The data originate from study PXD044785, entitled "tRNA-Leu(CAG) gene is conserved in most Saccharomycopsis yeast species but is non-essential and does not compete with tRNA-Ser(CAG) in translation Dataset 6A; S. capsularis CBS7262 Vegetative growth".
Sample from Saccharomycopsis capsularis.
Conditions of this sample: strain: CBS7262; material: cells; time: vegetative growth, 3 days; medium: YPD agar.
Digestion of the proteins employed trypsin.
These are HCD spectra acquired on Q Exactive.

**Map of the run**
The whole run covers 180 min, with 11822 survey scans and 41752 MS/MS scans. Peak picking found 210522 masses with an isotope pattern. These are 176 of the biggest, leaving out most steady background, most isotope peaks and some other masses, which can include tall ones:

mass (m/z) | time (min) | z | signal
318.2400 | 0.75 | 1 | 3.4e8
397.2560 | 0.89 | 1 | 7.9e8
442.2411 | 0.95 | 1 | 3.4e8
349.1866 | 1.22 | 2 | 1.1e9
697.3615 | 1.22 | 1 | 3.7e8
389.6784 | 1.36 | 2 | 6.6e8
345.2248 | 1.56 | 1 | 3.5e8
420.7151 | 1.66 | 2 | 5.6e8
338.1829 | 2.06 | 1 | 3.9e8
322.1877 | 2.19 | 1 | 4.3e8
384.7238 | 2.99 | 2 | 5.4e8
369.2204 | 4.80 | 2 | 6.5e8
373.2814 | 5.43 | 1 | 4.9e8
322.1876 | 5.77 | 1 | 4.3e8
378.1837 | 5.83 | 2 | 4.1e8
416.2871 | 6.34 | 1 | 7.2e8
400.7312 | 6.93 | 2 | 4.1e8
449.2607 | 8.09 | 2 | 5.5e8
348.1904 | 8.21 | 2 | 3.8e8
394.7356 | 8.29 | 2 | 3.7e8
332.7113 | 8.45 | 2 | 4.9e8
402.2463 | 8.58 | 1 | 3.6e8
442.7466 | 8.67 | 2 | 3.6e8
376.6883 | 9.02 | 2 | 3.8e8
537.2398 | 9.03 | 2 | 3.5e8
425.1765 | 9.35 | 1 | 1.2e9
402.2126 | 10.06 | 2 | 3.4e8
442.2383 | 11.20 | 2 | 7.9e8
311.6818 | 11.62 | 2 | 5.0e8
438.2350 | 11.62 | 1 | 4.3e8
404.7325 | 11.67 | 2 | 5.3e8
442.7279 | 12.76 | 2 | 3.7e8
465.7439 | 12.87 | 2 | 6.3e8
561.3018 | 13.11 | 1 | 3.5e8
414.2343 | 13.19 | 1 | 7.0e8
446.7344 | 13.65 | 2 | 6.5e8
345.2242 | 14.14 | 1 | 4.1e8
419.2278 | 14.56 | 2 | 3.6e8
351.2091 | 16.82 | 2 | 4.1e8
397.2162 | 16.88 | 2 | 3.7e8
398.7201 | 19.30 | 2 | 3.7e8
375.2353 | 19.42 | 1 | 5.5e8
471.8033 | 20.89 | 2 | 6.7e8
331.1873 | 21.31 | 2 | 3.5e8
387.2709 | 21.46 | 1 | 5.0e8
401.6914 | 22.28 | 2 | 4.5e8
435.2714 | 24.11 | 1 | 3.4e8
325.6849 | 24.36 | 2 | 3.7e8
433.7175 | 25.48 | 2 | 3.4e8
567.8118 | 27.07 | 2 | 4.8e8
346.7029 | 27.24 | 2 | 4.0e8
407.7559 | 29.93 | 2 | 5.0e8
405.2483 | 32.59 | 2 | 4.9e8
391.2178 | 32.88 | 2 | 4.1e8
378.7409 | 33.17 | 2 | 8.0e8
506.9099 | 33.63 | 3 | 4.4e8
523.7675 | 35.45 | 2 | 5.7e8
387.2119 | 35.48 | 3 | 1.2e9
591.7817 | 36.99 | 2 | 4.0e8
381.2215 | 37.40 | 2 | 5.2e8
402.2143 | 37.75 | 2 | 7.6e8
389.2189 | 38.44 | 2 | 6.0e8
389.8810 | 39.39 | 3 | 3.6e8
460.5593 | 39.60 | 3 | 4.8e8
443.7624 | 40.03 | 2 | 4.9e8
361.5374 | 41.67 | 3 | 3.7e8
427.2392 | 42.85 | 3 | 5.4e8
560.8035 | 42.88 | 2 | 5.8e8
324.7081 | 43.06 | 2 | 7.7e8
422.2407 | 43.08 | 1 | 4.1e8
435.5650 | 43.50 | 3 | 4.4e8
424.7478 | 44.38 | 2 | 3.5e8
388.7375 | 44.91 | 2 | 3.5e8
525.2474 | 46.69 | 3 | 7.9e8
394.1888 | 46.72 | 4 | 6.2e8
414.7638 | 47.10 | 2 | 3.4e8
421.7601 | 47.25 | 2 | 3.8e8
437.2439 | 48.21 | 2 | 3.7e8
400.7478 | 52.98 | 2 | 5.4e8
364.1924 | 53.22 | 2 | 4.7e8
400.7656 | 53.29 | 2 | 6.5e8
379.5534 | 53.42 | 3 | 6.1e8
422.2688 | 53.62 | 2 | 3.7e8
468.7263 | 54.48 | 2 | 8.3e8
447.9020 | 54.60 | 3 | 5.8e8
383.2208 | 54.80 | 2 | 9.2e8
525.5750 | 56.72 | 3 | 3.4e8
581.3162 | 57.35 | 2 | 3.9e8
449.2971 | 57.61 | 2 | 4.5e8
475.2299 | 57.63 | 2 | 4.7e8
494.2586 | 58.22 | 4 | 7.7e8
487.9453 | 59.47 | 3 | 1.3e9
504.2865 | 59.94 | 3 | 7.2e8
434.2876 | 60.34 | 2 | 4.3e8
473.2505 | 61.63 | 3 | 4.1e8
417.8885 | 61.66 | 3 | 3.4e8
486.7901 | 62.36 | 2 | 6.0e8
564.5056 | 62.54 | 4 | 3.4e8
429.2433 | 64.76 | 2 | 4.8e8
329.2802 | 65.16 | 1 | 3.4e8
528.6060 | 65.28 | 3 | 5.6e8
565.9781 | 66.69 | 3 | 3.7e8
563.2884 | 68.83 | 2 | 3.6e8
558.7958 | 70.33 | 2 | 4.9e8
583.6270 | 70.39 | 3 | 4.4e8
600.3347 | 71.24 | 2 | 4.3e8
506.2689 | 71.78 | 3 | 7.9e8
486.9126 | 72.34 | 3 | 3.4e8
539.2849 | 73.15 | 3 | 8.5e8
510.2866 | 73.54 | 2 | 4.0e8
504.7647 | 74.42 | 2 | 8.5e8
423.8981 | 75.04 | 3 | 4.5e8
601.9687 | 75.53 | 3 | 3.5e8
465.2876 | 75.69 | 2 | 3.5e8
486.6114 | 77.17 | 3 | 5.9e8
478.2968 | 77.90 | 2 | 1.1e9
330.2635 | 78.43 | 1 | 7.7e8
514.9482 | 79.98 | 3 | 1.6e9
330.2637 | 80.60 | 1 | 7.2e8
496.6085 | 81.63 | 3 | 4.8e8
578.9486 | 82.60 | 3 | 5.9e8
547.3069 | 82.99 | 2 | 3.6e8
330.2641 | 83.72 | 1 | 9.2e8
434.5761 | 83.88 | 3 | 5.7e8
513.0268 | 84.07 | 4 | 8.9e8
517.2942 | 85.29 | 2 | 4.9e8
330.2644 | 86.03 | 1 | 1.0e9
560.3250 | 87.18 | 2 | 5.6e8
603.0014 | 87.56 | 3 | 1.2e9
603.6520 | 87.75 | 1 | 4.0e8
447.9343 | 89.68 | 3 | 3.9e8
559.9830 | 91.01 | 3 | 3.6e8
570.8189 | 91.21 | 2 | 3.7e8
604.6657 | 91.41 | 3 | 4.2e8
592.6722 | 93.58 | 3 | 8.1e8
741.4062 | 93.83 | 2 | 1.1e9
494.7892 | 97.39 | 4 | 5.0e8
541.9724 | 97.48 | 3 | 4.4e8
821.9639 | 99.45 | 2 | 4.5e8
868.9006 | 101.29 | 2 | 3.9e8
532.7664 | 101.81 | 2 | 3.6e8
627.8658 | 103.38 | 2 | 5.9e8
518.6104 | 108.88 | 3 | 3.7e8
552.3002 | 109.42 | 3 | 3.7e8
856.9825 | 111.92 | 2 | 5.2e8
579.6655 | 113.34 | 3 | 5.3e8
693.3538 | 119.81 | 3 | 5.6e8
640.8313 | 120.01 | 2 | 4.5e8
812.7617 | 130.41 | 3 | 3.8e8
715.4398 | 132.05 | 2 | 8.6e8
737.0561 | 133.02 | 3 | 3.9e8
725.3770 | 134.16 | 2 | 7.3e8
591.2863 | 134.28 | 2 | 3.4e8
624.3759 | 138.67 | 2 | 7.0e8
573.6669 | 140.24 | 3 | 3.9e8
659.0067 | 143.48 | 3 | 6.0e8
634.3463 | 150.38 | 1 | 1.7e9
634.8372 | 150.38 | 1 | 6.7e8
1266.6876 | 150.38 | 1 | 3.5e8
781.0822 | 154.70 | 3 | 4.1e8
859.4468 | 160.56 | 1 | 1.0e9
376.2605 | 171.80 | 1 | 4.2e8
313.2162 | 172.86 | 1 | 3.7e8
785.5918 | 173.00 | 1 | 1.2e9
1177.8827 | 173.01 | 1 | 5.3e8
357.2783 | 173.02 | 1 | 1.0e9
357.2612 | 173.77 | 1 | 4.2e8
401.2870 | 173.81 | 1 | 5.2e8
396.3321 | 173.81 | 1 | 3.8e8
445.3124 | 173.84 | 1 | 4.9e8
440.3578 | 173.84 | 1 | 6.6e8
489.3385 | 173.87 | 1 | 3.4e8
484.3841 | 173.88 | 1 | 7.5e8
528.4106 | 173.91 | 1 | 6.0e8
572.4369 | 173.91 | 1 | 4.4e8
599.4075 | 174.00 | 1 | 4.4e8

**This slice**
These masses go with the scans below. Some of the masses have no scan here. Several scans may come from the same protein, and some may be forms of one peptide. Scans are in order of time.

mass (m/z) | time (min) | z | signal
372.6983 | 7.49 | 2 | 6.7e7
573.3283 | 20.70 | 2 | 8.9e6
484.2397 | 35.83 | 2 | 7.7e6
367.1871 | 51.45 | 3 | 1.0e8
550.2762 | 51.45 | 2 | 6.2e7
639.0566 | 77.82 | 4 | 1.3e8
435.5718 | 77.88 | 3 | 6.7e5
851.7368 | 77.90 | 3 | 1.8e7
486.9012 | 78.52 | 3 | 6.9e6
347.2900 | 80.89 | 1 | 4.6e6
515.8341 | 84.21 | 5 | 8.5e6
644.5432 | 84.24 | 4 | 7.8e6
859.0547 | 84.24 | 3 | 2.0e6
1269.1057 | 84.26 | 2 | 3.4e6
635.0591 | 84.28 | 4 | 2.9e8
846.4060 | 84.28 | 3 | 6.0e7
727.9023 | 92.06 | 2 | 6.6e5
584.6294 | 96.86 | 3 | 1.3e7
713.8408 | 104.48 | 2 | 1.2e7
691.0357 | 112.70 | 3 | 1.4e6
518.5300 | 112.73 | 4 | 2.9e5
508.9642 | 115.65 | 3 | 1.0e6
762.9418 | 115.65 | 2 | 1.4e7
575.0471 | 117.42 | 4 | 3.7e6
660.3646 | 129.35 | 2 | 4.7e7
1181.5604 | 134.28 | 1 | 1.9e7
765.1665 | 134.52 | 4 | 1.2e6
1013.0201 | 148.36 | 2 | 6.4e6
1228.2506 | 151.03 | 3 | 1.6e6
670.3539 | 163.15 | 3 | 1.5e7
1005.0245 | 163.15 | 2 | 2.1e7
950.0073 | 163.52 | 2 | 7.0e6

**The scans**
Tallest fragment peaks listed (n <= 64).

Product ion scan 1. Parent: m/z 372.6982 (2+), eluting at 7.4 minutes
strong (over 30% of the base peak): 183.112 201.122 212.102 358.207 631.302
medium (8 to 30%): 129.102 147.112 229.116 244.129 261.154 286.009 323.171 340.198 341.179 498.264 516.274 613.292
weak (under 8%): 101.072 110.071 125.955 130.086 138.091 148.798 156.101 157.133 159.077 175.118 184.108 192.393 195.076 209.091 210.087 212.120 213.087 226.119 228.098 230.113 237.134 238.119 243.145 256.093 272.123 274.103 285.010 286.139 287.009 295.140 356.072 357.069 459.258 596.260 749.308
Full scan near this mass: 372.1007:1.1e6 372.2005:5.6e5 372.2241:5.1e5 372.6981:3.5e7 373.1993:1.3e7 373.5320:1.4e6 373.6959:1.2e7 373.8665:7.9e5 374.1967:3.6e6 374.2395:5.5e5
Assignment: LDGTPNK
Match probability: 99%
Other possibilities: none found
From: phosphopyruvate hydratase (DASC09_020680, A0AAV5QIS0, Saccharomycopsis crataegensis)
What each peak is: 129.102 -> y1-H2O, 130.086 -> y1-NH3, 147.112 -> y1, 159.077 -> GT internal, 184.108 -> PN-CO internal, 201.122 -> a2, 212.102 -> PN internal, 229.116 -> b2, 243.145 -> y2-H2O, 244.129 -> y2-NH3, 256.093 -> DGT-H2O internal, 261.154 -> y2, 274.103 -> DGT internal, 286.139 -> b3, 340.198 -> y3-H2O, 341.179 -> y3-NH3, 358.207 -> y3, 459.258 -> y4, 498.264 -> y5-H2O, 516.274 -> y5, 613.292 -> y6-H2O, 631.302 -> y6

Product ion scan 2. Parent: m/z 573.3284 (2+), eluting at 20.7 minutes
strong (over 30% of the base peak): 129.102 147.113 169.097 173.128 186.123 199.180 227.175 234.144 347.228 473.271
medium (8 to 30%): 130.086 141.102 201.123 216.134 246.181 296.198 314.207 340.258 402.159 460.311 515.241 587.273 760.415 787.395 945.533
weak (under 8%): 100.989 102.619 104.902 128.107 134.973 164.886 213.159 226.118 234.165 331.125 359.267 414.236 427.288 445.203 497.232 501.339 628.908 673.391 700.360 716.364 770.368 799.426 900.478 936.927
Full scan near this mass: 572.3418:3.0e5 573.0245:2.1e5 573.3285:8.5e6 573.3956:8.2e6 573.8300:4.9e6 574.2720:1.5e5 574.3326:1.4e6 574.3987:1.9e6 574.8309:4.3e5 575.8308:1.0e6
Assignment: SIK(+57.02)SGDAAIVK
Match probability: 75%
Other possibilities: anything else (25%)
From: Translation elongation factor 1-alpha (A9QGY8, Saccharomycopsis capsularis), if the peptide is right
What each peak is: 129.102 -> y1-H2O, 130.086 -> y1-NH3, 147.113 -> y1, 173.128 -> a2, 201.123 -> b2, 246.181 -> y2, 331.125 -> SGDA internal, 359.267 -> y3, 445.203 -> K(+57.02)SGD internal, 473.271 -> b4, 501.339 -> y5, 673.391 -> y7, 716.364 -> b7, 760.415 -> y8, 770.368 -> b8-NH3, 787.395 -> b8, 900.478 -> b9, 945.533 -> y9

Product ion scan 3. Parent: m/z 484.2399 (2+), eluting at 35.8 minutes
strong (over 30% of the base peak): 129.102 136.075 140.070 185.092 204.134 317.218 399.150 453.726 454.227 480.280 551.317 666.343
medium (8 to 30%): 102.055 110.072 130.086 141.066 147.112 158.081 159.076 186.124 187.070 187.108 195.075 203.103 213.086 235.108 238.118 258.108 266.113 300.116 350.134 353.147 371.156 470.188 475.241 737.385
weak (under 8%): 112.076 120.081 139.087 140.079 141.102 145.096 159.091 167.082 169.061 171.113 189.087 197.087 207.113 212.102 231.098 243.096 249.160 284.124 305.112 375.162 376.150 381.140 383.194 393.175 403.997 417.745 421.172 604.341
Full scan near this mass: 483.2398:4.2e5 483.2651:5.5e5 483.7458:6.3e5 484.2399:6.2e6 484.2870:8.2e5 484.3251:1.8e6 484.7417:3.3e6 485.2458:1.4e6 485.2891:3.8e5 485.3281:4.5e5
Assignment: ETADAYLGK
Match probability: 99%
Other possibilities: none found
From: Hsp70 family ATPase (DASC09_040250, A0AAV5QP65, Saccharomycopsis crataegensis)
What each peak is: 102.055 -> a1, 129.102 -> y1-H2O, 130.086 -> y1-NH3, 136.075 -> imm Y, 147.112 -> y1, 159.076 -> AD-CO internal, 171.113 -> LG internal, 186.124 -> y2-H2O, 187.070 -> AD internal, 187.108 -> y2-NH3, 203.103 -> a2, 204.134 -> y2, 207.113 -> AY-CO internal, 213.086 -> b2-H2O, 231.098 -> b2, 235.108 -> AY internal, 258.108 -> ADA internal, 284.124 -> b3-H2O, 317.218 -> y3, 350.134 -> DAY internal, 399.150 -> b4-H2O, 421.172 -> ADAY internal, 470.188 -> b5-H2O, 480.280 -> y4, 551.317 -> y5, 666.343 -> y6, 737.385 -> y7

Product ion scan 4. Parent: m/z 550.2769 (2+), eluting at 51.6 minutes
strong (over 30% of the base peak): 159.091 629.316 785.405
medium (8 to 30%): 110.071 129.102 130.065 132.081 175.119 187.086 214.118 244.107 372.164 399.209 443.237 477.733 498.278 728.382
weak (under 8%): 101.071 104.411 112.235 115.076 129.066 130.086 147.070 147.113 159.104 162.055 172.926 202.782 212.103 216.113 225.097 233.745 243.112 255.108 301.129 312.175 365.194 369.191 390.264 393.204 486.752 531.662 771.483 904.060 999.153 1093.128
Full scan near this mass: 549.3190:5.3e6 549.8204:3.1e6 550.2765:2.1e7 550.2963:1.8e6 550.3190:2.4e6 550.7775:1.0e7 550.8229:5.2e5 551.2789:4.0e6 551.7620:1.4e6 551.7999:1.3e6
Assignment: AGWGVMVSHR
Match probability: 99%
Other possibilities: none found
From: phosphopyruvate hydratase (DASC09_020680, A0AAV5QIS0, Saccharomycopsis crataegensis)
What each peak is: 101.071 -> a2, 110.071 -> imm H, 129.066 -> b2, 159.091 -> imm W, 175.119 -> y1, 216.113 -> GW-CO internal, 225.097 -> SH internal, 244.107 -> GW internal, 301.129 -> GWG internal, 312.175 -> y2, 372.164 -> b4, 393.204 -> y7++, 399.209 -> y3, 477.733 -> y8-NH3++, 498.278 -> y4, 629.316 -> y5, 728.382 -> y6, 785.405 -> y7

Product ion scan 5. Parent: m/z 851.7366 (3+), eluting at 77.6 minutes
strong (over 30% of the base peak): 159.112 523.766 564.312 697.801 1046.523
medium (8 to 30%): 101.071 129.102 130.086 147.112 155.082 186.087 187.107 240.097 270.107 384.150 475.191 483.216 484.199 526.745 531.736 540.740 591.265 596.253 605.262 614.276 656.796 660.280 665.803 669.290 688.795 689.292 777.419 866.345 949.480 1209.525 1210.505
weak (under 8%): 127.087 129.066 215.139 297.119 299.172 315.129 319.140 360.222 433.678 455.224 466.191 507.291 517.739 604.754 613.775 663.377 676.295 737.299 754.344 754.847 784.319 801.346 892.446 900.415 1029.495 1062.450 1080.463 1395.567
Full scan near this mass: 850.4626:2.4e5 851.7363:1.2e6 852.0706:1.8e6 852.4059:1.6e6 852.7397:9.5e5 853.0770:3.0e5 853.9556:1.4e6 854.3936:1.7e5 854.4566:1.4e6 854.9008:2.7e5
Assignment: SVEM(+15.99)HHETLEQGLPGDNVGFNVK
Match probability: 98%
Other possibilities: none found
From: Translation elongation factor 1-alpha (A9QGY8, Saccharomycopsis capsularis)
What each peak is: 101.071 -> imm Q, 127.087 -> PG-CO internal, 129.102 -> y1-H2O, 130.086 -> y1-NH3, 147.112 -> y1, 155.082 -> PG internal, 159.112 -> a2, 186.087 -> QG internal, 187.107 -> b2, 215.139 -> TL internal, 270.107 -> PGD internal, 297.119 -> EQG-H2O internal, 299.172 -> QGL internal, 315.129 -> EQG internal, 319.140 -> GFN internal, 360.222 -> y3, 384.150 -> PGDN internal, 433.678 -> b7++, 475.191 -> b8-H2O++, 483.216 -> PGDNV internal, 484.199 -> b8++, 507.291 -> y4, 523.766 -> y10++, 531.736 -> b9-H2O++, 540.740 -> b9++, 564.312 -> y5, 596.253 -> b10-H2O++, 605.262 -> b10++, 660.280 -> b11-H2O++, 663.377 -> y6, 669.290 -> b11++, 688.795 -> b12-H2O++, 689.292 -> b12-NH3++, 697.801 -> b12++, 737.299 -> b6, 754.344 -> b13++, 754.847 -> b13++ isotope, 777.419 -> y7, 866.345 -> b7, 892.446 -> y8, 1029.495 -> y10-NH3, 1046.523 -> y10, 1080.463 -> b9, 1209.525 -> b10

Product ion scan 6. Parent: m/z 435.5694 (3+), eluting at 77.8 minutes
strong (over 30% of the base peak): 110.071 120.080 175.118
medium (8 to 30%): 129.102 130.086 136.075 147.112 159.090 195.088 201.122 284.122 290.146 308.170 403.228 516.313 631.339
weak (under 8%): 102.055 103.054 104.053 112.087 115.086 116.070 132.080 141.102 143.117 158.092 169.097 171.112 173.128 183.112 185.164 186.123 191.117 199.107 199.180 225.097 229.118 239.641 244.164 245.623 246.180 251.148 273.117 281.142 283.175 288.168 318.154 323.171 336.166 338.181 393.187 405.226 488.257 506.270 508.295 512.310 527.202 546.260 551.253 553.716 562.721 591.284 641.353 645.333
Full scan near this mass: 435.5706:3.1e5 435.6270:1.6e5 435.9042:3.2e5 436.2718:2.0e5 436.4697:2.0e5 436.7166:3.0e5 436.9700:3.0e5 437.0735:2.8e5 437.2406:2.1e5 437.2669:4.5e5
Assignment: TPHGLPADLLDR
Match probability: 99%
Other possibilities: none found
From: RuvB-like helicase (DASC09_017890, A0AAV5QIB0, Saccharomycopsis crataegensis)
What each peak is: 110.071 -> imm H, 112.087 -> imm R-NH3, 158.092 -> y1-NH3, 171.112 -> a2, 175.118 -> y1, 199.107 -> b2, 273.117 -> y2-NH3, 284.122 -> PAD internal, 290.146 -> y2, 308.170 -> a3, 318.154 -> b3-H2O, 336.166 -> b3, 393.187 -> b4, 403.228 -> y3, 405.226 -> PHGL internal, 488.257 -> b5-H2O, 506.270 -> b5, 516.313 -> y4, 631.339 -> y5

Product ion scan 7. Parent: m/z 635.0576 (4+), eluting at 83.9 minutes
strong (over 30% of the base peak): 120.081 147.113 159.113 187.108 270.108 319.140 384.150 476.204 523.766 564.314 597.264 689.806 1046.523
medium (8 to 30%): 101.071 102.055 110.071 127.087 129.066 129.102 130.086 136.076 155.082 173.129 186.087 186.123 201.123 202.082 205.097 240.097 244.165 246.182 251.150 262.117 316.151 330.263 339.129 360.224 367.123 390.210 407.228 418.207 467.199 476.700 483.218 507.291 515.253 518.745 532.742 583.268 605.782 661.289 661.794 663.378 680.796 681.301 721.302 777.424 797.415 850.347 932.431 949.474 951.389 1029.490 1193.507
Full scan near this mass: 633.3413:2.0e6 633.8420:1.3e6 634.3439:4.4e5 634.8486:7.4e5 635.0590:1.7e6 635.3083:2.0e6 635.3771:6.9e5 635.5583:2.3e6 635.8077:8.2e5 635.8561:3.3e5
Compared with scan 5, this peptide measures about 15.99 Da lighter. The peaks in common include scan 5's y1, y3, y4, y5, y6, y7, y10 and y10++. Shifted by that mass, divided by the ion's charge: that scan's b6 to 721.302, b7 to 850.347, b8++ to 476.204, b9++ to 532.742, b10++ to 597.264.
Assignment: SVEMHHETLEQGLPGDNVGFNVK
Match probability: 99%
Other possibilities: none found
From: Translation elongation factor 1-alpha (A9QGY8, Saccharomycopsis capsularis)
What each peak is: 101.071 -> imm Q, 102.055 -> imm E, 110.071 -> imm H, 120.081 -> imm F, 127.087 -> PG-CO internal, 129.102 -> y1-H2O, 130.086 -> y1-NH3, 147.113 -> y1, 155.082 -> PG internal, 159.113 -> a2, 186.087 -> QG internal, 187.108 -> b2, 205.097 -> GF internal, 246.182 -> y2, 262.117 -> FN internal, 270.108 -> PGD internal, 316.151 -> b3, 319.140 -> GFN internal, 360.224 -> y3, 384.150 -> PGDN internal, 418.207 -> NVGF internal, 467.199 -> b8-H2O++, 476.204 -> b8++, 483.218 -> PGDNV internal, 507.291 -> y4, 515.253 -> y10-NH3++, 523.766 -> y10++, 532.742 -> b9++, 564.314 -> y5, 597.264 -> b10++, 661.289 -> b11++, 661.794 -> b11++ isotope, 663.378 -> y6, 680.796 -> b12-H2O++, 681.301 -> b12-NH3++, 689.806 -> b12++, 721.302 -> b6, 777.424 -> y7, 850.347 -> b7, 932.431 -> y9-NH3, 949.474 -> y9, 951.389 -> b8, 1029.490 -> y10-NH3, 1046.523 -> y10, 1193.507 -> b10

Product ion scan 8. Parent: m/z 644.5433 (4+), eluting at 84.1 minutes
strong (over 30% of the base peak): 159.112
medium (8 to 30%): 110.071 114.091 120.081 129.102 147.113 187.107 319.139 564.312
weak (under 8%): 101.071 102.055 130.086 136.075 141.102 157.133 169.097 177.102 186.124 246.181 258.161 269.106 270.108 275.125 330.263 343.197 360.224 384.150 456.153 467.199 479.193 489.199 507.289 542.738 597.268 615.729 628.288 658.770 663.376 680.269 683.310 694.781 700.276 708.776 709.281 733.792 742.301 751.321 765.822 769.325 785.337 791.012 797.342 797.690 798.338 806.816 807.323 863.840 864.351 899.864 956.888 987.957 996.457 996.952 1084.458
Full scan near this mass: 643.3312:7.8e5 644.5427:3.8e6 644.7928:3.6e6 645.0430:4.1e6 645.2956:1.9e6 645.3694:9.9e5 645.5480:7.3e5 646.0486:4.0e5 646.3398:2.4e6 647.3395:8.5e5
Relative to scan 7, this peptide measures about 37.94 Da heavier. The peaks in common include that scan's b2, b10++, y1, y2, y3, y4, y5 and y6. Shifted by that mass, divided by the ion's charge: that scan's y10 to 1084.458, y10++ to 542.738.
Assignment: SVEMHHETLEQGLPGDNVGFNVK plus a calcium ion in place of two protons (+37.947 Da), site not determined
Match probability: 90%
Other possibilities: none found
From: Translation elongation factor 1-alpha (A9QGY8, Saccharomycopsis capsularis)
What each peak is: 101.071 -> imm Q, 102.055 -> imm E, 110.071 -> imm H, 120.081 -> imm F, 129.102 -> y1-H2O, 130.086 -> y1-NH3, 147.113 -> y1, 159.112 -> a2, 169.097 -> b2-H2O, 187.107 -> b2, 246.181 -> y2, 269.106 -> MH internal, 275.125 -> HH internal, 319.139 -> GFN internal, 343.197 -> y3-NH3, 360.224 -> y3, 467.199 -> b8-H2O++, 507.289 -> y4, 542.738 -> y10++, 564.312 -> y5, 597.268 -> b10++, 663.376 -> y6, 683.310 -> y13-NH3++, 899.864 -> b16++, 956.888 -> b17++, 987.957 -> y18-NH3++, 996.457 -> y18++, 996.952 -> y18++ isotope, 1084.458 -> y10

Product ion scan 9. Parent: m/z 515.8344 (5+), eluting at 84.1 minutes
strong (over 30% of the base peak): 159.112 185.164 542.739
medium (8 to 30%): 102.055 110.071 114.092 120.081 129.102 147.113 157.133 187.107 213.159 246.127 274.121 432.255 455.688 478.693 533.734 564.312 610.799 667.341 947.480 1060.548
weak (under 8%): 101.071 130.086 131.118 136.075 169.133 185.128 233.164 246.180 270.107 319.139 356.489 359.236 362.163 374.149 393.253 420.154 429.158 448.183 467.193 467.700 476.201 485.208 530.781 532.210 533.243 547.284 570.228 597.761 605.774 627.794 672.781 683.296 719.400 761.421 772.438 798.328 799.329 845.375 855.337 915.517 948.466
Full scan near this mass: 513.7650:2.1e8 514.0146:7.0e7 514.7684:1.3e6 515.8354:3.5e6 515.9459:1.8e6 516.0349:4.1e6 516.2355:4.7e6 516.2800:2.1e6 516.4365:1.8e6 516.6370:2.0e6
Assignment: SVEMHHETLEQGLPGDNVGFNVK and a calcium ion in place of two protons (+37.947 Da), position not fixed by the fragments
Match probability: 40%
Other possibilities: anything else (60%)
From: Translation elongation factor 1-alpha (A9QGY8, Saccharomycopsis capsularis), if the peptide is right
What each peak is: 101.071 -> imm Q, 102.055 -> imm E, 110.071 -> imm H, 120.081 -> imm F, 129.102 -> y1-H2O, 130.086 -> y1-NH3, 147.113 -> y1, 159.112 -> a2, 187.107 -> b2, 246.180 -> y2, 319.139 -> GFN internal, 467.193 -> b8-H2O++, 476.201 -> b8++, 485.208 -> y9-H2O++, 533.734 -> y10-H2O++, 542.739 -> y10++, 547.284 -> y5-NH3, 564.312 -> y5, 627.794 -> y12++

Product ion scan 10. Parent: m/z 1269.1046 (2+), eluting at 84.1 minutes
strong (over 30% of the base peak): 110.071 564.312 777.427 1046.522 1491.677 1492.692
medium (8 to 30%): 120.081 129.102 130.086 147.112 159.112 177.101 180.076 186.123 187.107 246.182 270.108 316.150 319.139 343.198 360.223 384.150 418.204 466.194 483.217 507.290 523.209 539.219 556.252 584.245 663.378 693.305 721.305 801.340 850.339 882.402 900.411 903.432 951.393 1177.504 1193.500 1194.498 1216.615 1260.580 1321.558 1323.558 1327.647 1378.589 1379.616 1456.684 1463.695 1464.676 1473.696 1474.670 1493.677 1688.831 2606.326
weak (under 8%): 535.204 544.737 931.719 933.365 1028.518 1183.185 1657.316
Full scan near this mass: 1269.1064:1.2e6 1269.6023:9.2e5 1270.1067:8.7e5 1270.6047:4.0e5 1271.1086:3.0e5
Same neutral mass as scan 7, in a different charge state and at about the same time. The peaks in common include that scan's y1, y2, y3, y4, y5, y6, y7 and y10.
Assignment: SVEMHHETLEQGLPGDNVGFNVK
Match probability: 99%
Other possibilities: none found
From: Translation elongation factor 1-alpha (A9QGY8, Saccharomycopsis capsularis)
What each peak is: 110.071 -> imm H, 120.081 -> imm F, 129.102 -> y1-H2O, 130.086 -> y1-NH3, 147.112 -> y1, 159.112 -> a2, 187.107 -> b2, 246.182 -> y2, 270.108 -> PGD internal, 316.150 -> b3, 319.139 -> GFN internal, 343.198 -> y3-NH3, 360.223 -> y3, 384.150 -> PGDN internal, 418.204 -> NVGF internal, 483.217 -> PGDNV internal, 507.290 -> y4, 535.204 -> EMHH internal, 556.252 -> a5, 564.312 -> y5, 584.245 -> b5, 663.378 -> y6, 693.305 -> a6, 721.305 -> b6, 777.427 -> y7, 850.339 -> b7, 951.393 -> b8, 1028.518 -> y10-H2O, 1046.522 -> y10, 1193.500 -> b10, 1194.498 -> b10 isotope, 1216.615 -> y12, 1260.580 -> precursor-NH3++, 1321.558 -> b11, 1327.647 -> y13-NH3, 1378.589 -> b12, 1456.684 -> y14-NH3, 1463.695 -> a13, 1473.696 -> b13-H2O, 1474.670 -> b13-NH3, 1491.677 -> b13, 1492.692 -> b13 isotope

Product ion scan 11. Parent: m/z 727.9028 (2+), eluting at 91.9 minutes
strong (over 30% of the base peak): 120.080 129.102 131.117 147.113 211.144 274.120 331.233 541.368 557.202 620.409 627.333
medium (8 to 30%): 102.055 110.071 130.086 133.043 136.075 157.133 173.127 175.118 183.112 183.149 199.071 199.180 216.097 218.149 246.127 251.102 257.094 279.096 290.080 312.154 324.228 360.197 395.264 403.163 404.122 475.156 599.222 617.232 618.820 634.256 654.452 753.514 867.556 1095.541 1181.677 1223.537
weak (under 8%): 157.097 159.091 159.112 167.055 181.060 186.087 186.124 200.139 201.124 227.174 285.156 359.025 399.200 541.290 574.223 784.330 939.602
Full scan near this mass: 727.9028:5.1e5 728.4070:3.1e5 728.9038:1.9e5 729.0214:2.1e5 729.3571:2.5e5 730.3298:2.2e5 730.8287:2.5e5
Assignment: LC(+57.02)ENANVIPIIAK
Match probability: 99%
Other possibilities: none found
From: Cell division control protein 10 (DASC09_023780, A0AAV5QLK1, Saccharomycopsis crataegensis)
What each peak is: 102.055 -> imm E, 129.102 -> y1-H2O, 130.086 -> y1-NH3, 133.043 -> imm C(cam), 147.113 -> y1, 200.139 -> y2-H2O, 201.124 -> y2-NH3, 218.149 -> y2, 246.127 -> a2, 274.120 -> b2, 285.156 -> ANV internal, 324.228 -> IPI internal, 331.233 -> y3, 395.264 -> PIIA internal, 403.163 -> b3, 404.122 -> C(+57.02)EN internal, 475.156 -> C(+57.02)ENA internal, 541.368 -> y5, 654.452 -> y6, 753.514 -> y7, 784.330 -> b7-NH3, 867.556 -> y8, 1181.677 -> y11

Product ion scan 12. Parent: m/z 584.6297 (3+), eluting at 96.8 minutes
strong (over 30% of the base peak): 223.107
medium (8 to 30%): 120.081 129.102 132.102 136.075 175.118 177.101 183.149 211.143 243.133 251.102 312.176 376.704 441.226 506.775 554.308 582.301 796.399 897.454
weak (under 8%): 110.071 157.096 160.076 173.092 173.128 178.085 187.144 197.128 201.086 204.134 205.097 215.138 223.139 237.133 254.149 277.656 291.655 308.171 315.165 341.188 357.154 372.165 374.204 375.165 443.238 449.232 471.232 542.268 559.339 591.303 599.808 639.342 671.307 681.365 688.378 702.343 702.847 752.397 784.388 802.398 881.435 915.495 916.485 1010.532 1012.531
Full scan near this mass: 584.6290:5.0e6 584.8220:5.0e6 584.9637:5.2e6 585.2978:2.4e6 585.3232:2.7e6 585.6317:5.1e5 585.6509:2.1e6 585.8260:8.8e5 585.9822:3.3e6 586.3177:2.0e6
Assignment: SYVGFSTITNQIEHR
Match probability: 99%
Other possibilities: none found
From: Cell division control protein 10 (DASC09_023780, A0AAV5QLK1, Saccharomycopsis crataegensis)
What each peak is: 110.071 -> imm H, 120.081 -> imm F, 129.102 -> VG-CO internal, 136.075 -> imm Y, 157.096 -> VG internal, 175.118 -> y1, 177.101 -> GF-CO internal, 187.144 -> TI-CO internal, 197.128 -> TI-H2O internal, 205.097 -> GF internal, 215.138 -> TI internal, 223.107 -> a2, 243.133 -> IE internal, 251.102 -> b2, 277.656 -> y4++, 312.176 -> y2, 441.226 -> y3, 449.232 -> y7++, 554.308 -> y4, 591.303 -> y10-NH3++, 599.808 -> y10++, 796.399 -> y6, 897.454 -> y7, 1010.532 -> y8

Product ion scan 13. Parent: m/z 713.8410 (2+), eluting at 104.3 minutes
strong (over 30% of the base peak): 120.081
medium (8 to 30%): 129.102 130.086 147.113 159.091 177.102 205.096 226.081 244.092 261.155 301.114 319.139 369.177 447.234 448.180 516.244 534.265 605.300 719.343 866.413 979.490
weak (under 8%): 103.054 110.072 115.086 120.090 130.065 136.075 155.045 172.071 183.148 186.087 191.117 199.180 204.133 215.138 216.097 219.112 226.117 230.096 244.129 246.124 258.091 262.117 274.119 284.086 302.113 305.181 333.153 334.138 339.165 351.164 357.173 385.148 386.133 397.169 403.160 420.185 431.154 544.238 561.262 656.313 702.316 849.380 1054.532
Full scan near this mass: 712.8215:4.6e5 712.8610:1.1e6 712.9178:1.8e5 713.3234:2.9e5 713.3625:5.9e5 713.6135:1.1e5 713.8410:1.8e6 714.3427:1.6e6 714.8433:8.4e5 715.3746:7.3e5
Assignment: FGNEIFNASWNK
Match probability: 99%
Other possibilities: none found
From: Glucose-6-phosphate 1-dehydrogenase (DASC09_029560, A0AAV5QLX3, Saccharomycopsis crataegensis)
What each peak is: 120.081 -> imm F, 129.102 -> y1-H2O, 130.086 -> y1-NH3, 147.113 -> y1, 159.091 -> imm W, 172.071 -> GN internal, 177.102 -> a2, 186.087 -> NA internal, 205.096 -> b2, 216.097 -> NE-CO internal, 226.081 -> NE-H2O internal, 244.092 -> NE internal, 244.129 -> y2-NH3, 246.124 -> SW-CO internal, 261.155 -> y2, 262.117 -> FN internal, 274.119 -> SW internal, 301.114 -> GNE internal, 302.113 -> b3-NH3, 319.139 -> b3, 333.153 -> FNA internal, 339.165 -> NEI-H2O internal, 357.173 -> NEI internal, 420.185 -> a4, 431.154 -> b4-NH3, 447.234 -> y3, 448.180 -> b4, 534.265 -> y4, 544.238 -> b5-NH3, 561.262 -> b5, 605.300 -> y5, 702.316 -> y6-NH3, 719.343 -> y6, 849.380 -> y7-NH3, 866.413 -> y7, 979.490 -> y8

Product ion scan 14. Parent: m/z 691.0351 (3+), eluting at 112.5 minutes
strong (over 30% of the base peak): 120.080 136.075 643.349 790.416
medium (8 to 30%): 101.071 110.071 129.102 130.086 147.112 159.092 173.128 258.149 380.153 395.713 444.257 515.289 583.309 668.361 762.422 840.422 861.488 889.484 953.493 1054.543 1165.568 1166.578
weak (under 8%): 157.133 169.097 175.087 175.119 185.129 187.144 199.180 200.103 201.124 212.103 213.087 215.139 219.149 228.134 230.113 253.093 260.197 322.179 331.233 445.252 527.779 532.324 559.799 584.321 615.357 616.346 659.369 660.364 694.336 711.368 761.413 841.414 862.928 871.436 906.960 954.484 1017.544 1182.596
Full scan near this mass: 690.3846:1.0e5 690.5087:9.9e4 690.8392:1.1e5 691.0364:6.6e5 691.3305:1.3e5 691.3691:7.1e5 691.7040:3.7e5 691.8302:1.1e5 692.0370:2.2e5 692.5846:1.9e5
Assignment: RSTVAQFVQTLEQHDALK
Match probability: 99%
Other possibilities: none found
From: ATP synthase subunit alpha (DASC09_000490, A0AAV5QDC8, Saccharomycopsis crataegensis)
What each peak is: 101.071 -> imm Q, 110.071 -> imm H, 120.080 -> imm F, 129.102 -> y1-H2O, 130.086 -> y1-NH3, 147.112 -> y1, 157.133 -> AL-CO internal, 173.128 -> TV-CO internal, 185.129 -> AL internal, 187.144 -> TL-CO internal, 200.103 -> AQ internal, 201.124 -> TV internal, 212.103 -> QT-H2O internal, 215.139 -> TL internal, 228.134 -> VQ internal, 230.113 -> QT internal, 253.093 -> HD internal, 258.149 -> b5++, 260.197 -> y2, 322.179 -> b6++, 331.233 -> y3, 395.713 -> b7++, 444.257 -> b4, 445.252 -> b8++, 515.289 -> b5, 527.779 -> y9++, 559.799 -> b10++, 583.309 -> y5, 615.357 -> a6, 616.346 -> b11++, 643.349 -> b6, 711.368 -> y6, 762.422 -> a7, 790.416 -> b7, 840.422 -> y7, 861.488 -> a8, 889.484 -> b8, 953.493 -> y8, 954.484 -> b17-NH3++, 1017.544 -> b9, 1054.543 -> y9, 1165.568 -> y10-NH3, 1166.578 -> y10-NH3 isotope, 1182.596 -> y10

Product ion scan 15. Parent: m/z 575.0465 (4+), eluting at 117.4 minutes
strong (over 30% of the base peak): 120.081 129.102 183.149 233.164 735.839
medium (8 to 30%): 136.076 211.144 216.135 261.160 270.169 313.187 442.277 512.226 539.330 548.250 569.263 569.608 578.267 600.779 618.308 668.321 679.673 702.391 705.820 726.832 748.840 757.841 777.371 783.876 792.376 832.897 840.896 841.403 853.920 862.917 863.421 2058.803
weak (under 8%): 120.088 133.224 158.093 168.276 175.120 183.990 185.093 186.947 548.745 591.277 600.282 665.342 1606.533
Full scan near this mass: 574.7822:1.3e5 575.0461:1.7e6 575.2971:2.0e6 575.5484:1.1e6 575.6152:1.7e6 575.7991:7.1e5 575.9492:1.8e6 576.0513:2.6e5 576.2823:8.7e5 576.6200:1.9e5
Assignment: FIPSKPLSVEPFTNYPPLGR with a calcium ion in place of two protons (+37.947 Da) (unlocalised)
Match probability: 40%
Other possibilities: anything else (60%)
From: Translation elongation factor 1-alpha (A9QGY8, Saccharomycopsis capsularis), if the peptide is right
What each peak is: 120.081 -> imm F, 136.076 -> imm Y, 158.093 -> y1-NH3, 175.120 -> y1, 183.149 -> IP-CO internal, 185.093 -> PS internal, 211.144 -> IP internal, 216.135 -> SK internal, 233.164 -> a2, 261.160 -> b2, 270.169 -> y5++, 313.187 -> PSK internal, 442.277 -> y4, 539.330 -> y5, 618.308 -> y16+++, 679.673 -> y18+++, 702.391 -> y6, 705.820 -> y12-NH3++, 748.840 -> y13-H2O++, 757.841 -> y13++, 853.920 -> y15-H2O++, 862.917 -> y15++, 863.421 -> y15++ isotope

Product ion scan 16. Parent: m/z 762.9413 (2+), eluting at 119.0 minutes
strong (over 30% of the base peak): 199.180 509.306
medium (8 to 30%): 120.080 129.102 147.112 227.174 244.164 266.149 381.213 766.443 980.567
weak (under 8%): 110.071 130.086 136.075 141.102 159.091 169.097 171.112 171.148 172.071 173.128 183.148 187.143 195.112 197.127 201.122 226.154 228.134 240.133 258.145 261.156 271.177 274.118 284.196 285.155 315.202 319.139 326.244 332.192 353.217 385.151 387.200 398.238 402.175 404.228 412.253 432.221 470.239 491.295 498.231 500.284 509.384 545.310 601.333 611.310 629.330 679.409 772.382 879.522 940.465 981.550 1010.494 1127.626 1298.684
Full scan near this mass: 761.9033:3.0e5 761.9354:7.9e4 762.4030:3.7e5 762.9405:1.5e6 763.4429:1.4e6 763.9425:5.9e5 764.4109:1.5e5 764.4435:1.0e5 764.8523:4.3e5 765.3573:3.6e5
Assignment: LIGNFTLSGIPPAPK
Match probability: 99%
Other possibilities: none found
From: Hsp70 family ATPase (DASC09_040250, A0AAV5QP65, Saccharomycopsis crataegensis)
What each peak is: 120.080 -> imm F, 129.102 -> y1-H2O, 130.086 -> y1-NH3, 141.102 -> PA-CO internal, 147.112 -> y1, 169.097 -> PA internal, 171.112 -> IG internal, 172.071 -> GN internal, 173.128 -> LS-CO internal, 195.112 -> PP internal, 199.180 -> a2, 201.122 -> LS internal, 226.154 -> y2-H2O, 227.174 -> b2, 240.133 -> LSG-H2O internal, 244.164 -> y2, 258.145 -> LSG internal, 266.149 -> PPA internal, 284.196 -> b3, 285.155 -> IGN internal, 315.202 -> y3, 319.139 -> GNF internal, 381.213 -> b4-NH3, 398.238 -> b4, 412.253 -> y4, 432.221 -> IGNF internal, 509.306 -> y5, 545.310 -> b5, 629.330 -> b6-NH3, 679.409 -> y7, 766.443 -> y8, 879.522 -> y9, 980.567 -> y10, 1127.626 -> y11

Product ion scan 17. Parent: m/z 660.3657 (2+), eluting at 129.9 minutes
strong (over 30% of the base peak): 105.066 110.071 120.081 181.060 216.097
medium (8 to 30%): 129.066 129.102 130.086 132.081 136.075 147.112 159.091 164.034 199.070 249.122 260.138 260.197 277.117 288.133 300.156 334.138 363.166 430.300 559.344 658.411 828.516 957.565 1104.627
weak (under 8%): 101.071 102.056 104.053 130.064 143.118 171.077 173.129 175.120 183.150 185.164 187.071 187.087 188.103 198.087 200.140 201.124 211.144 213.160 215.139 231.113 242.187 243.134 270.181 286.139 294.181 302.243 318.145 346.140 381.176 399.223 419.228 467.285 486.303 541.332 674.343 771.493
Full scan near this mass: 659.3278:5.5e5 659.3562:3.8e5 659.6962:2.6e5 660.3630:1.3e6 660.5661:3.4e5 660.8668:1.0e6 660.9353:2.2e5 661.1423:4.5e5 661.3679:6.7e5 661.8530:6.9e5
Assignment: unknown

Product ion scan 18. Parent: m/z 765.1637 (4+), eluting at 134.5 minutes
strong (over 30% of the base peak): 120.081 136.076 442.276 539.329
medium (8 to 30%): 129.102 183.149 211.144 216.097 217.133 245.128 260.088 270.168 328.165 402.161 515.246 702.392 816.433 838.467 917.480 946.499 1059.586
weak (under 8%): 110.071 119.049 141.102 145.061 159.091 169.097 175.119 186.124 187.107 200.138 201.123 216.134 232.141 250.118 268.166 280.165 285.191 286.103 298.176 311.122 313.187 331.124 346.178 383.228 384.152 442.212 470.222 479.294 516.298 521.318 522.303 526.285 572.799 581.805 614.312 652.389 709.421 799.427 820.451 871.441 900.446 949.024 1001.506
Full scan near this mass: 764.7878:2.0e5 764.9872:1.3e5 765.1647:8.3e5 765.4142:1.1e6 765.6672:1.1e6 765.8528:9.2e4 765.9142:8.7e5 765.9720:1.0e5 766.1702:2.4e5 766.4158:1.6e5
Assignment: SGDAAIVK(+57.02)FIPSKPLSVEPFTNYPPLGR
Match probability: 90%
Other possibilities: none found
From: Translation elongation factor 1-alpha (A9QGY8, Saccharomycopsis capsularis)
What each peak is: 120.081 -> imm F, 136.076 -> imm Y, 145.061 -> b2, 169.097 -> SV-H2O internal, 175.119 -> y1, 183.149 -> IP-CO internal, 187.107 -> SV internal, 201.123 -> LS internal, 211.144 -> IP internal, 216.097 -> TN internal, 216.134 -> SK internal, 217.133 -> PF-CO internal, 232.141 -> y2, 245.128 -> PF internal, 260.088 -> b3, 268.166 -> PLG internal, 270.168 -> y5++, 280.165 -> IPS-H2O internal, 285.191 -> VK(+57.02) internal, 298.176 -> IPS internal, 313.187 -> PSK internal, 328.165 -> PFT-H2O internal, 331.124 -> b4, 346.178 -> PFT internal, 384.152 -> b5-H2O, 402.161 -> b5, 442.276 -> y4, 515.246 -> b6, 522.303 -> y5-NH3, 526.285 -> PLSVE internal, 539.329 -> y5, 614.312 -> b7, 702.392 -> y6, 799.427 -> b8, 816.433 -> y7, 917.480 -> y8, 946.499 -> b9, 949.024 -> b18++, 1059.586 -> b10

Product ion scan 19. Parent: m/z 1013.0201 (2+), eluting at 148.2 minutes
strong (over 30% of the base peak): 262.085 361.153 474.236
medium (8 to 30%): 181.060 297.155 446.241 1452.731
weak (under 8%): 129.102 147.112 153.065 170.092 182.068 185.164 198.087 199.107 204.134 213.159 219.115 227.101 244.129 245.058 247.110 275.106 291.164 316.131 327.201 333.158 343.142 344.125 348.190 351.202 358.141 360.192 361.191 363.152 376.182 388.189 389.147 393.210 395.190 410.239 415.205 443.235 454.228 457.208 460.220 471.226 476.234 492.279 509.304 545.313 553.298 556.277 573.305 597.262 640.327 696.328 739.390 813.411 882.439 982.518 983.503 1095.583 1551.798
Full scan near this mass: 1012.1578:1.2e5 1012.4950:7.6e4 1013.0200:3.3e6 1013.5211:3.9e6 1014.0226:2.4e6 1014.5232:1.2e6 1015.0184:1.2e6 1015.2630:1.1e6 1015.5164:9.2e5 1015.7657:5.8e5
Assignment: NM(+15.99)VIVPEM(+15.99)IGSVIGVYSGK
Match probability: 99%
Other possibilities: none found
From: Ribosomal 40S subunit protein S15 (DASC09_034360, A0AAV5QNA9, Saccharomycopsis crataegensis)
What each peak is: 129.102 -> y1-H2O, 147.112 -> y1, 185.164 -> VI-CO internal, 198.087 -> b2-CH4SO, 199.107 -> PE-CO internal, 204.134 -> y2, 213.159 -> VI internal, 219.115 -> M(+15.99)V-CO internal, 227.101 -> PE internal, 244.129 -> GSV internal, 245.058 -> b2-NH3, 247.110 -> M(+15.99)V internal, 262.085 -> b2, 291.164 -> y3, 297.155 -> b3-CH4SO, 333.158 -> a3, 343.142 -> b3-H2O, 344.125 -> b3-NH3, 360.192 -> M(+15.99)VI internal, 361.153 -> b3, 410.239 -> b4-CH4SO, 446.241 -> a4, 454.228 -> y4, 457.208 -> b4-NH3, 474.236 -> b4, 509.304 -> b5-CH4SO, 545.313 -> a5, 553.298 -> y5, 556.277 -> b5-NH3, 573.305 -> b5, 882.439 -> b8-CH4SO, 1452.731 -> y14, 1551.798 -> y15

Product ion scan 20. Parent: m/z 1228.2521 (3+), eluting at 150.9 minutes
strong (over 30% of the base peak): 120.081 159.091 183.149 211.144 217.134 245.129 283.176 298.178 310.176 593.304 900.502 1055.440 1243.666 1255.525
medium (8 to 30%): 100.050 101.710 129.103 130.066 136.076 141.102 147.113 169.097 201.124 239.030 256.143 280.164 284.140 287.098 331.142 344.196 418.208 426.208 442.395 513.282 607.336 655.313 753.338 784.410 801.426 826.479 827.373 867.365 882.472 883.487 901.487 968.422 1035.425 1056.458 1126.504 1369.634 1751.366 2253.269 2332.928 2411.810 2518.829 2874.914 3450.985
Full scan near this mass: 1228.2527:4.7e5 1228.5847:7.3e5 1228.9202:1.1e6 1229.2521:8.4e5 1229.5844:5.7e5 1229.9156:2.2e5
Assignment: VGFNPK(+57.02)TVPFVPISGWNGDNMIEASTNC(+57.02)PWYK
Match probability: 40%
Other possibilities: anything else (60%)
From: Translation elongation factor 1-alpha (A9QGY8, Saccharomycopsis capsularis), if the peptide is right
What each peak is: 120.081 -> imm F, 129.103 -> a2, 136.076 -> imm Y, 147.113 -> y1, 159.091 -> imm W, 183.149 -> PI-CO internal, 201.124 -> TV internal, 211.144 -> PI internal, 217.134 -> PF-CO internal, 245.129 -> PF internal, 256.143 -> PW-CO internal, 280.164 -> TVP-H2O internal, 283.176 -> PK(+57.02) internal, 284.140 -> PW internal, 287.098 -> NGD internal, 298.178 -> TVP internal, 310.176 -> y2, 331.142 -> SGW internal, 344.196 -> VPF internal, 418.208 -> b4, 593.304 -> y4, 753.338 -> y5, 784.410 -> b7-NH3, 801.426 -> b7, 867.365 -> y6, 882.472 -> b8-H2O, 883.487 -> b16-H2O++, 900.502 -> b8, 968.422 -> y7, 1126.504 -> y9, 1243.666 -> b11, 1255.525 -> y10

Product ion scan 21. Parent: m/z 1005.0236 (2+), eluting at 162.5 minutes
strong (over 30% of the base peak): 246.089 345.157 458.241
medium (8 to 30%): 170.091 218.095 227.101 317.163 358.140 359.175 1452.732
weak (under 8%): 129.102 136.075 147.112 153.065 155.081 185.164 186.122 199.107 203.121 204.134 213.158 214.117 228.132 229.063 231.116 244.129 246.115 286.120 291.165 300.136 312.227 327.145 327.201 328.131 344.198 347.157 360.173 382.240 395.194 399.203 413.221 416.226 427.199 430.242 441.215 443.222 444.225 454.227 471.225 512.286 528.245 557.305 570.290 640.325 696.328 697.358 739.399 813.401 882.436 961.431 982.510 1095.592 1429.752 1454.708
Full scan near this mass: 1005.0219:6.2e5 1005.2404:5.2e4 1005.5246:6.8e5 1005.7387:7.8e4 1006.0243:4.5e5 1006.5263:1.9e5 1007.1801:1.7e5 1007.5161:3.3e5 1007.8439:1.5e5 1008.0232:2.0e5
Compared with scan 19, this peptide measures about 15.99 Da lighter. Shared peaks include that scan's y1, y2, y3, y4 and y14. Moved by the same mass: scan 19's b2 to 246.089, b3 to 345.157, b4 to 458.241, b5 to 557.305.
Assignment: NMVIVPEM(+15.99)IGSVIGVYSGK
Match probability: 90%
Other possibilities: none found
From: Ribosomal 40S subunit protein S15 (DASC09_034360, A0AAV5QNA9, Saccharomycopsis crataegensis)
What each peak is: 129.102 -> y1-H2O, 136.075 -> imm Y, 147.112 -> y1, 185.164 -> VI-CO internal, 186.122 -> y2-H2O, 199.107 -> PE-CO internal, 203.121 -> MV-CO internal, 204.134 -> y2, 213.158 -> VI internal, 218.095 -> a2, 227.101 -> PE internal, 229.063 -> b2-NH3, 231.116 -> MV internal, 244.129 -> GSV internal, 246.089 -> b2, 291.165 -> y3, 312.227 -> VIV internal, 317.163 -> a3, 327.145 -> b3-H2O, 328.131 -> b3-NH3, 344.198 -> MVI internal, 345.157 -> b3, 430.242 -> a4, 441.215 -> b4-NH3, 454.227 -> y4, 458.241 -> b4, 557.305 -> b5, 1452.732 -> y14

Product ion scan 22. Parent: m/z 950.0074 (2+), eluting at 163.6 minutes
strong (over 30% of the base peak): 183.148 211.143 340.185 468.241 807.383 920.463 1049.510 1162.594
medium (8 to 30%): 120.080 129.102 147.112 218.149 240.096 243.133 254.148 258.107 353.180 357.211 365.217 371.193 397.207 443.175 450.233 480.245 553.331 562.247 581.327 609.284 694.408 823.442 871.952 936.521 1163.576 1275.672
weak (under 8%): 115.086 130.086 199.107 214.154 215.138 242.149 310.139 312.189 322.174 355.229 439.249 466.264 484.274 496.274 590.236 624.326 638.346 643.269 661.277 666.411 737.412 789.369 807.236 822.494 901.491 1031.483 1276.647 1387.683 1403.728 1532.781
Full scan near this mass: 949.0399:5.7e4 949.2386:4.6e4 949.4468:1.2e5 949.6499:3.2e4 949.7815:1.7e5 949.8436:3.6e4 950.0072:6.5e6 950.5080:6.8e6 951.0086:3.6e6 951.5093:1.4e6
Assignment: not identified

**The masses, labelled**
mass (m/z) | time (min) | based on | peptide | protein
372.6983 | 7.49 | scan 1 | LDGTPNK | phosphopyruvate hydratase (A0AAV5QIS0)
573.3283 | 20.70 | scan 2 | SIK(+57.02)SGDAAIVK (uncertain) | Translation elongation factor 1-alpha (A9QGY8), if the peptide is right
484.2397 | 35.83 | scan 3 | ETADAYLGK | Hsp70 family ATPase (A0AAV5QP65)
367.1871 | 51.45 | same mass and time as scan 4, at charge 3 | AGWGVMVSHR | phosphopyruvate hydratase (A0AAV5QIS0)
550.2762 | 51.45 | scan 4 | AGWGVMVSHR | phosphopyruvate hydratase (A0AAV5QIS0)
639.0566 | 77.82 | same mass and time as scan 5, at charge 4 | SVEM(+15.99)HHETLEQGLPGDNVGFNVK | Translation elongation factor 1-alpha (A9QGY8)
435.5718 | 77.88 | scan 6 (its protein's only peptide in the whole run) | TPHGLPADLLDR | RuvB-like helicase (A0AAV5QIB0) (rests on one peptide)
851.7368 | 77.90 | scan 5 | SVEM(+15.99)HHETLEQGLPGDNVGFNVK | Translation elongation factor 1-alpha (A9QGY8)
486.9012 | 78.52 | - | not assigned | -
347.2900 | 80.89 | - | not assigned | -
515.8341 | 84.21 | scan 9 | SVEMHHETLEQGLPGDNVGFNVK plus a calcium ion in place of two protons (+37.947 Da), site not determined (only a guess) | Translation elongation factor 1-alpha (A9QGY8), if the peptide is right
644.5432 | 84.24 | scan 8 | SVEMHHETLEQGLPGDNVGFNVK + a calcium ion in place of two protons (+37.947 Da) (site open) | Translation elongation factor 1-alpha (A9QGY8)
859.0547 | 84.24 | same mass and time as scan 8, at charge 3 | SVEMHHETLEQGLPGDNVGFNVK + a calcium ion in place of two protons (+37.947 Da) (site open) | Translation elongation factor 1-alpha (A9QGY8)
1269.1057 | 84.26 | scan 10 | SVEMHHETLEQGLPGDNVGFNVK | Translation elongation factor 1-alpha (A9QGY8)
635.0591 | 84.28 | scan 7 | SVEMHHETLEQGLPGDNVGFNVK | Translation elongation factor 1-alpha (A9QGY8)
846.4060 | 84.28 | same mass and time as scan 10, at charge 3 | SVEMHHETLEQGLPGDNVGFNVK | Translation elongation factor 1-alpha (A9QGY8)
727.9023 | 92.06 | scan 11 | LC(+57.02)ENANVIPIIAK | Cell division control protein 10 (A0AAV5QLK1)
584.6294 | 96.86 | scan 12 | SYVGFSTITNQIEHR | Cell division control protein 10 (A0AAV5QLK1)
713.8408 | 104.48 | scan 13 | FGNEIFNASWNK | Glucose-6-phosphate 1-dehydrogenase (A0AAV5QLX3)
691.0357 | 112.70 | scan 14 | RSTVAQFVQTLEQHDALK | ATP synthase subunit alpha (A0AAV5QDC8)
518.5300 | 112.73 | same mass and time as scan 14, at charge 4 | RSTVAQFVQTLEQHDALK | ATP synthase subunit alpha (A0AAV5QDC8)
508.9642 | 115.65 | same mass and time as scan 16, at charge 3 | LIGNFTLSGIPPAPK | Hsp70 family ATPase (A0AAV5QP65)
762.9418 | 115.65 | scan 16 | LIGNFTLSGIPPAPK | Hsp70 family ATPase (A0AAV5QP65)
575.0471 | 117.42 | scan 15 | FIPSKPLSVEPFTNYPPLGR, carrying a calcium ion in place of two protons (+37.947 Da) at an undetermined site (only a guess) | Translation elongation factor 1-alpha (A9QGY8), if the peptide is right
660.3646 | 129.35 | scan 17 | not assigned | -
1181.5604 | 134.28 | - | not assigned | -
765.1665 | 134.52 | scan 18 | SGDAAIVK(+57.02)FIPSKPLSVEPFTNYPPLGR | Translation elongation factor 1-alpha (A9QGY8)
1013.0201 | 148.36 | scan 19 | NM(+15.99)VIVPEM(+15.99)IGSVIGVYSGK | Ribosomal 40S subunit protein S15 (A0AAV5QNA9)
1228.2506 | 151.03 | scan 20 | VGFNPK(+57.02)TVPFVPISGWNGDNMIEASTNC(+57.02)PWYK (only a guess) | Translation elongation factor 1-alpha (A9QGY8), if the peptide is right
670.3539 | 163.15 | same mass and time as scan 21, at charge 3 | NMVIVPEM(+15.99)IGSVIGVYSGK | Ribosomal 40S subunit protein S15 (A0AAV5QNA9)
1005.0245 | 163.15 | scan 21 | NMVIVPEM(+15.99)IGSVIGVYSGK | Ribosomal 40S subunit protein S15 (A0AAV5QNA9)
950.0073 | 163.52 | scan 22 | not assigned | -

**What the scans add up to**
- Scans 1 and 4: 2 peptides of phosphopyruvate hydratase (DASC09_020680, A0AAV5QIS0, Saccharomycopsis crataegensis). These scans cover residues 97-103 and 365-374 of its 436 residues.
- Scans 3 and 16: 2 peptides of Hsp70 family ATPase (DASC09_040250, A0AAV5QP65, Saccharomycopsis crataegensis). These scans cover residues 150-158 and 473-487 of its 644 residues.
- Scans 5, 7, 8, 10 and 18: 2 peptides of Translation elongation factor 1-alpha (A9QGY8, Saccharomycopsis capsularis). These scans cover residues 190-212 and 295-322 of its 325 residues. Scans 2, 9, 15 and 20 may belong here too.
- Scans 11 and 12: 2 peptides of Cell division control protein 10 (DASC09_023780, A0AAV5QLK1, Saccharomycopsis crataegensis). These scans cover residues 20-34 and 176-188 of its 326 residues.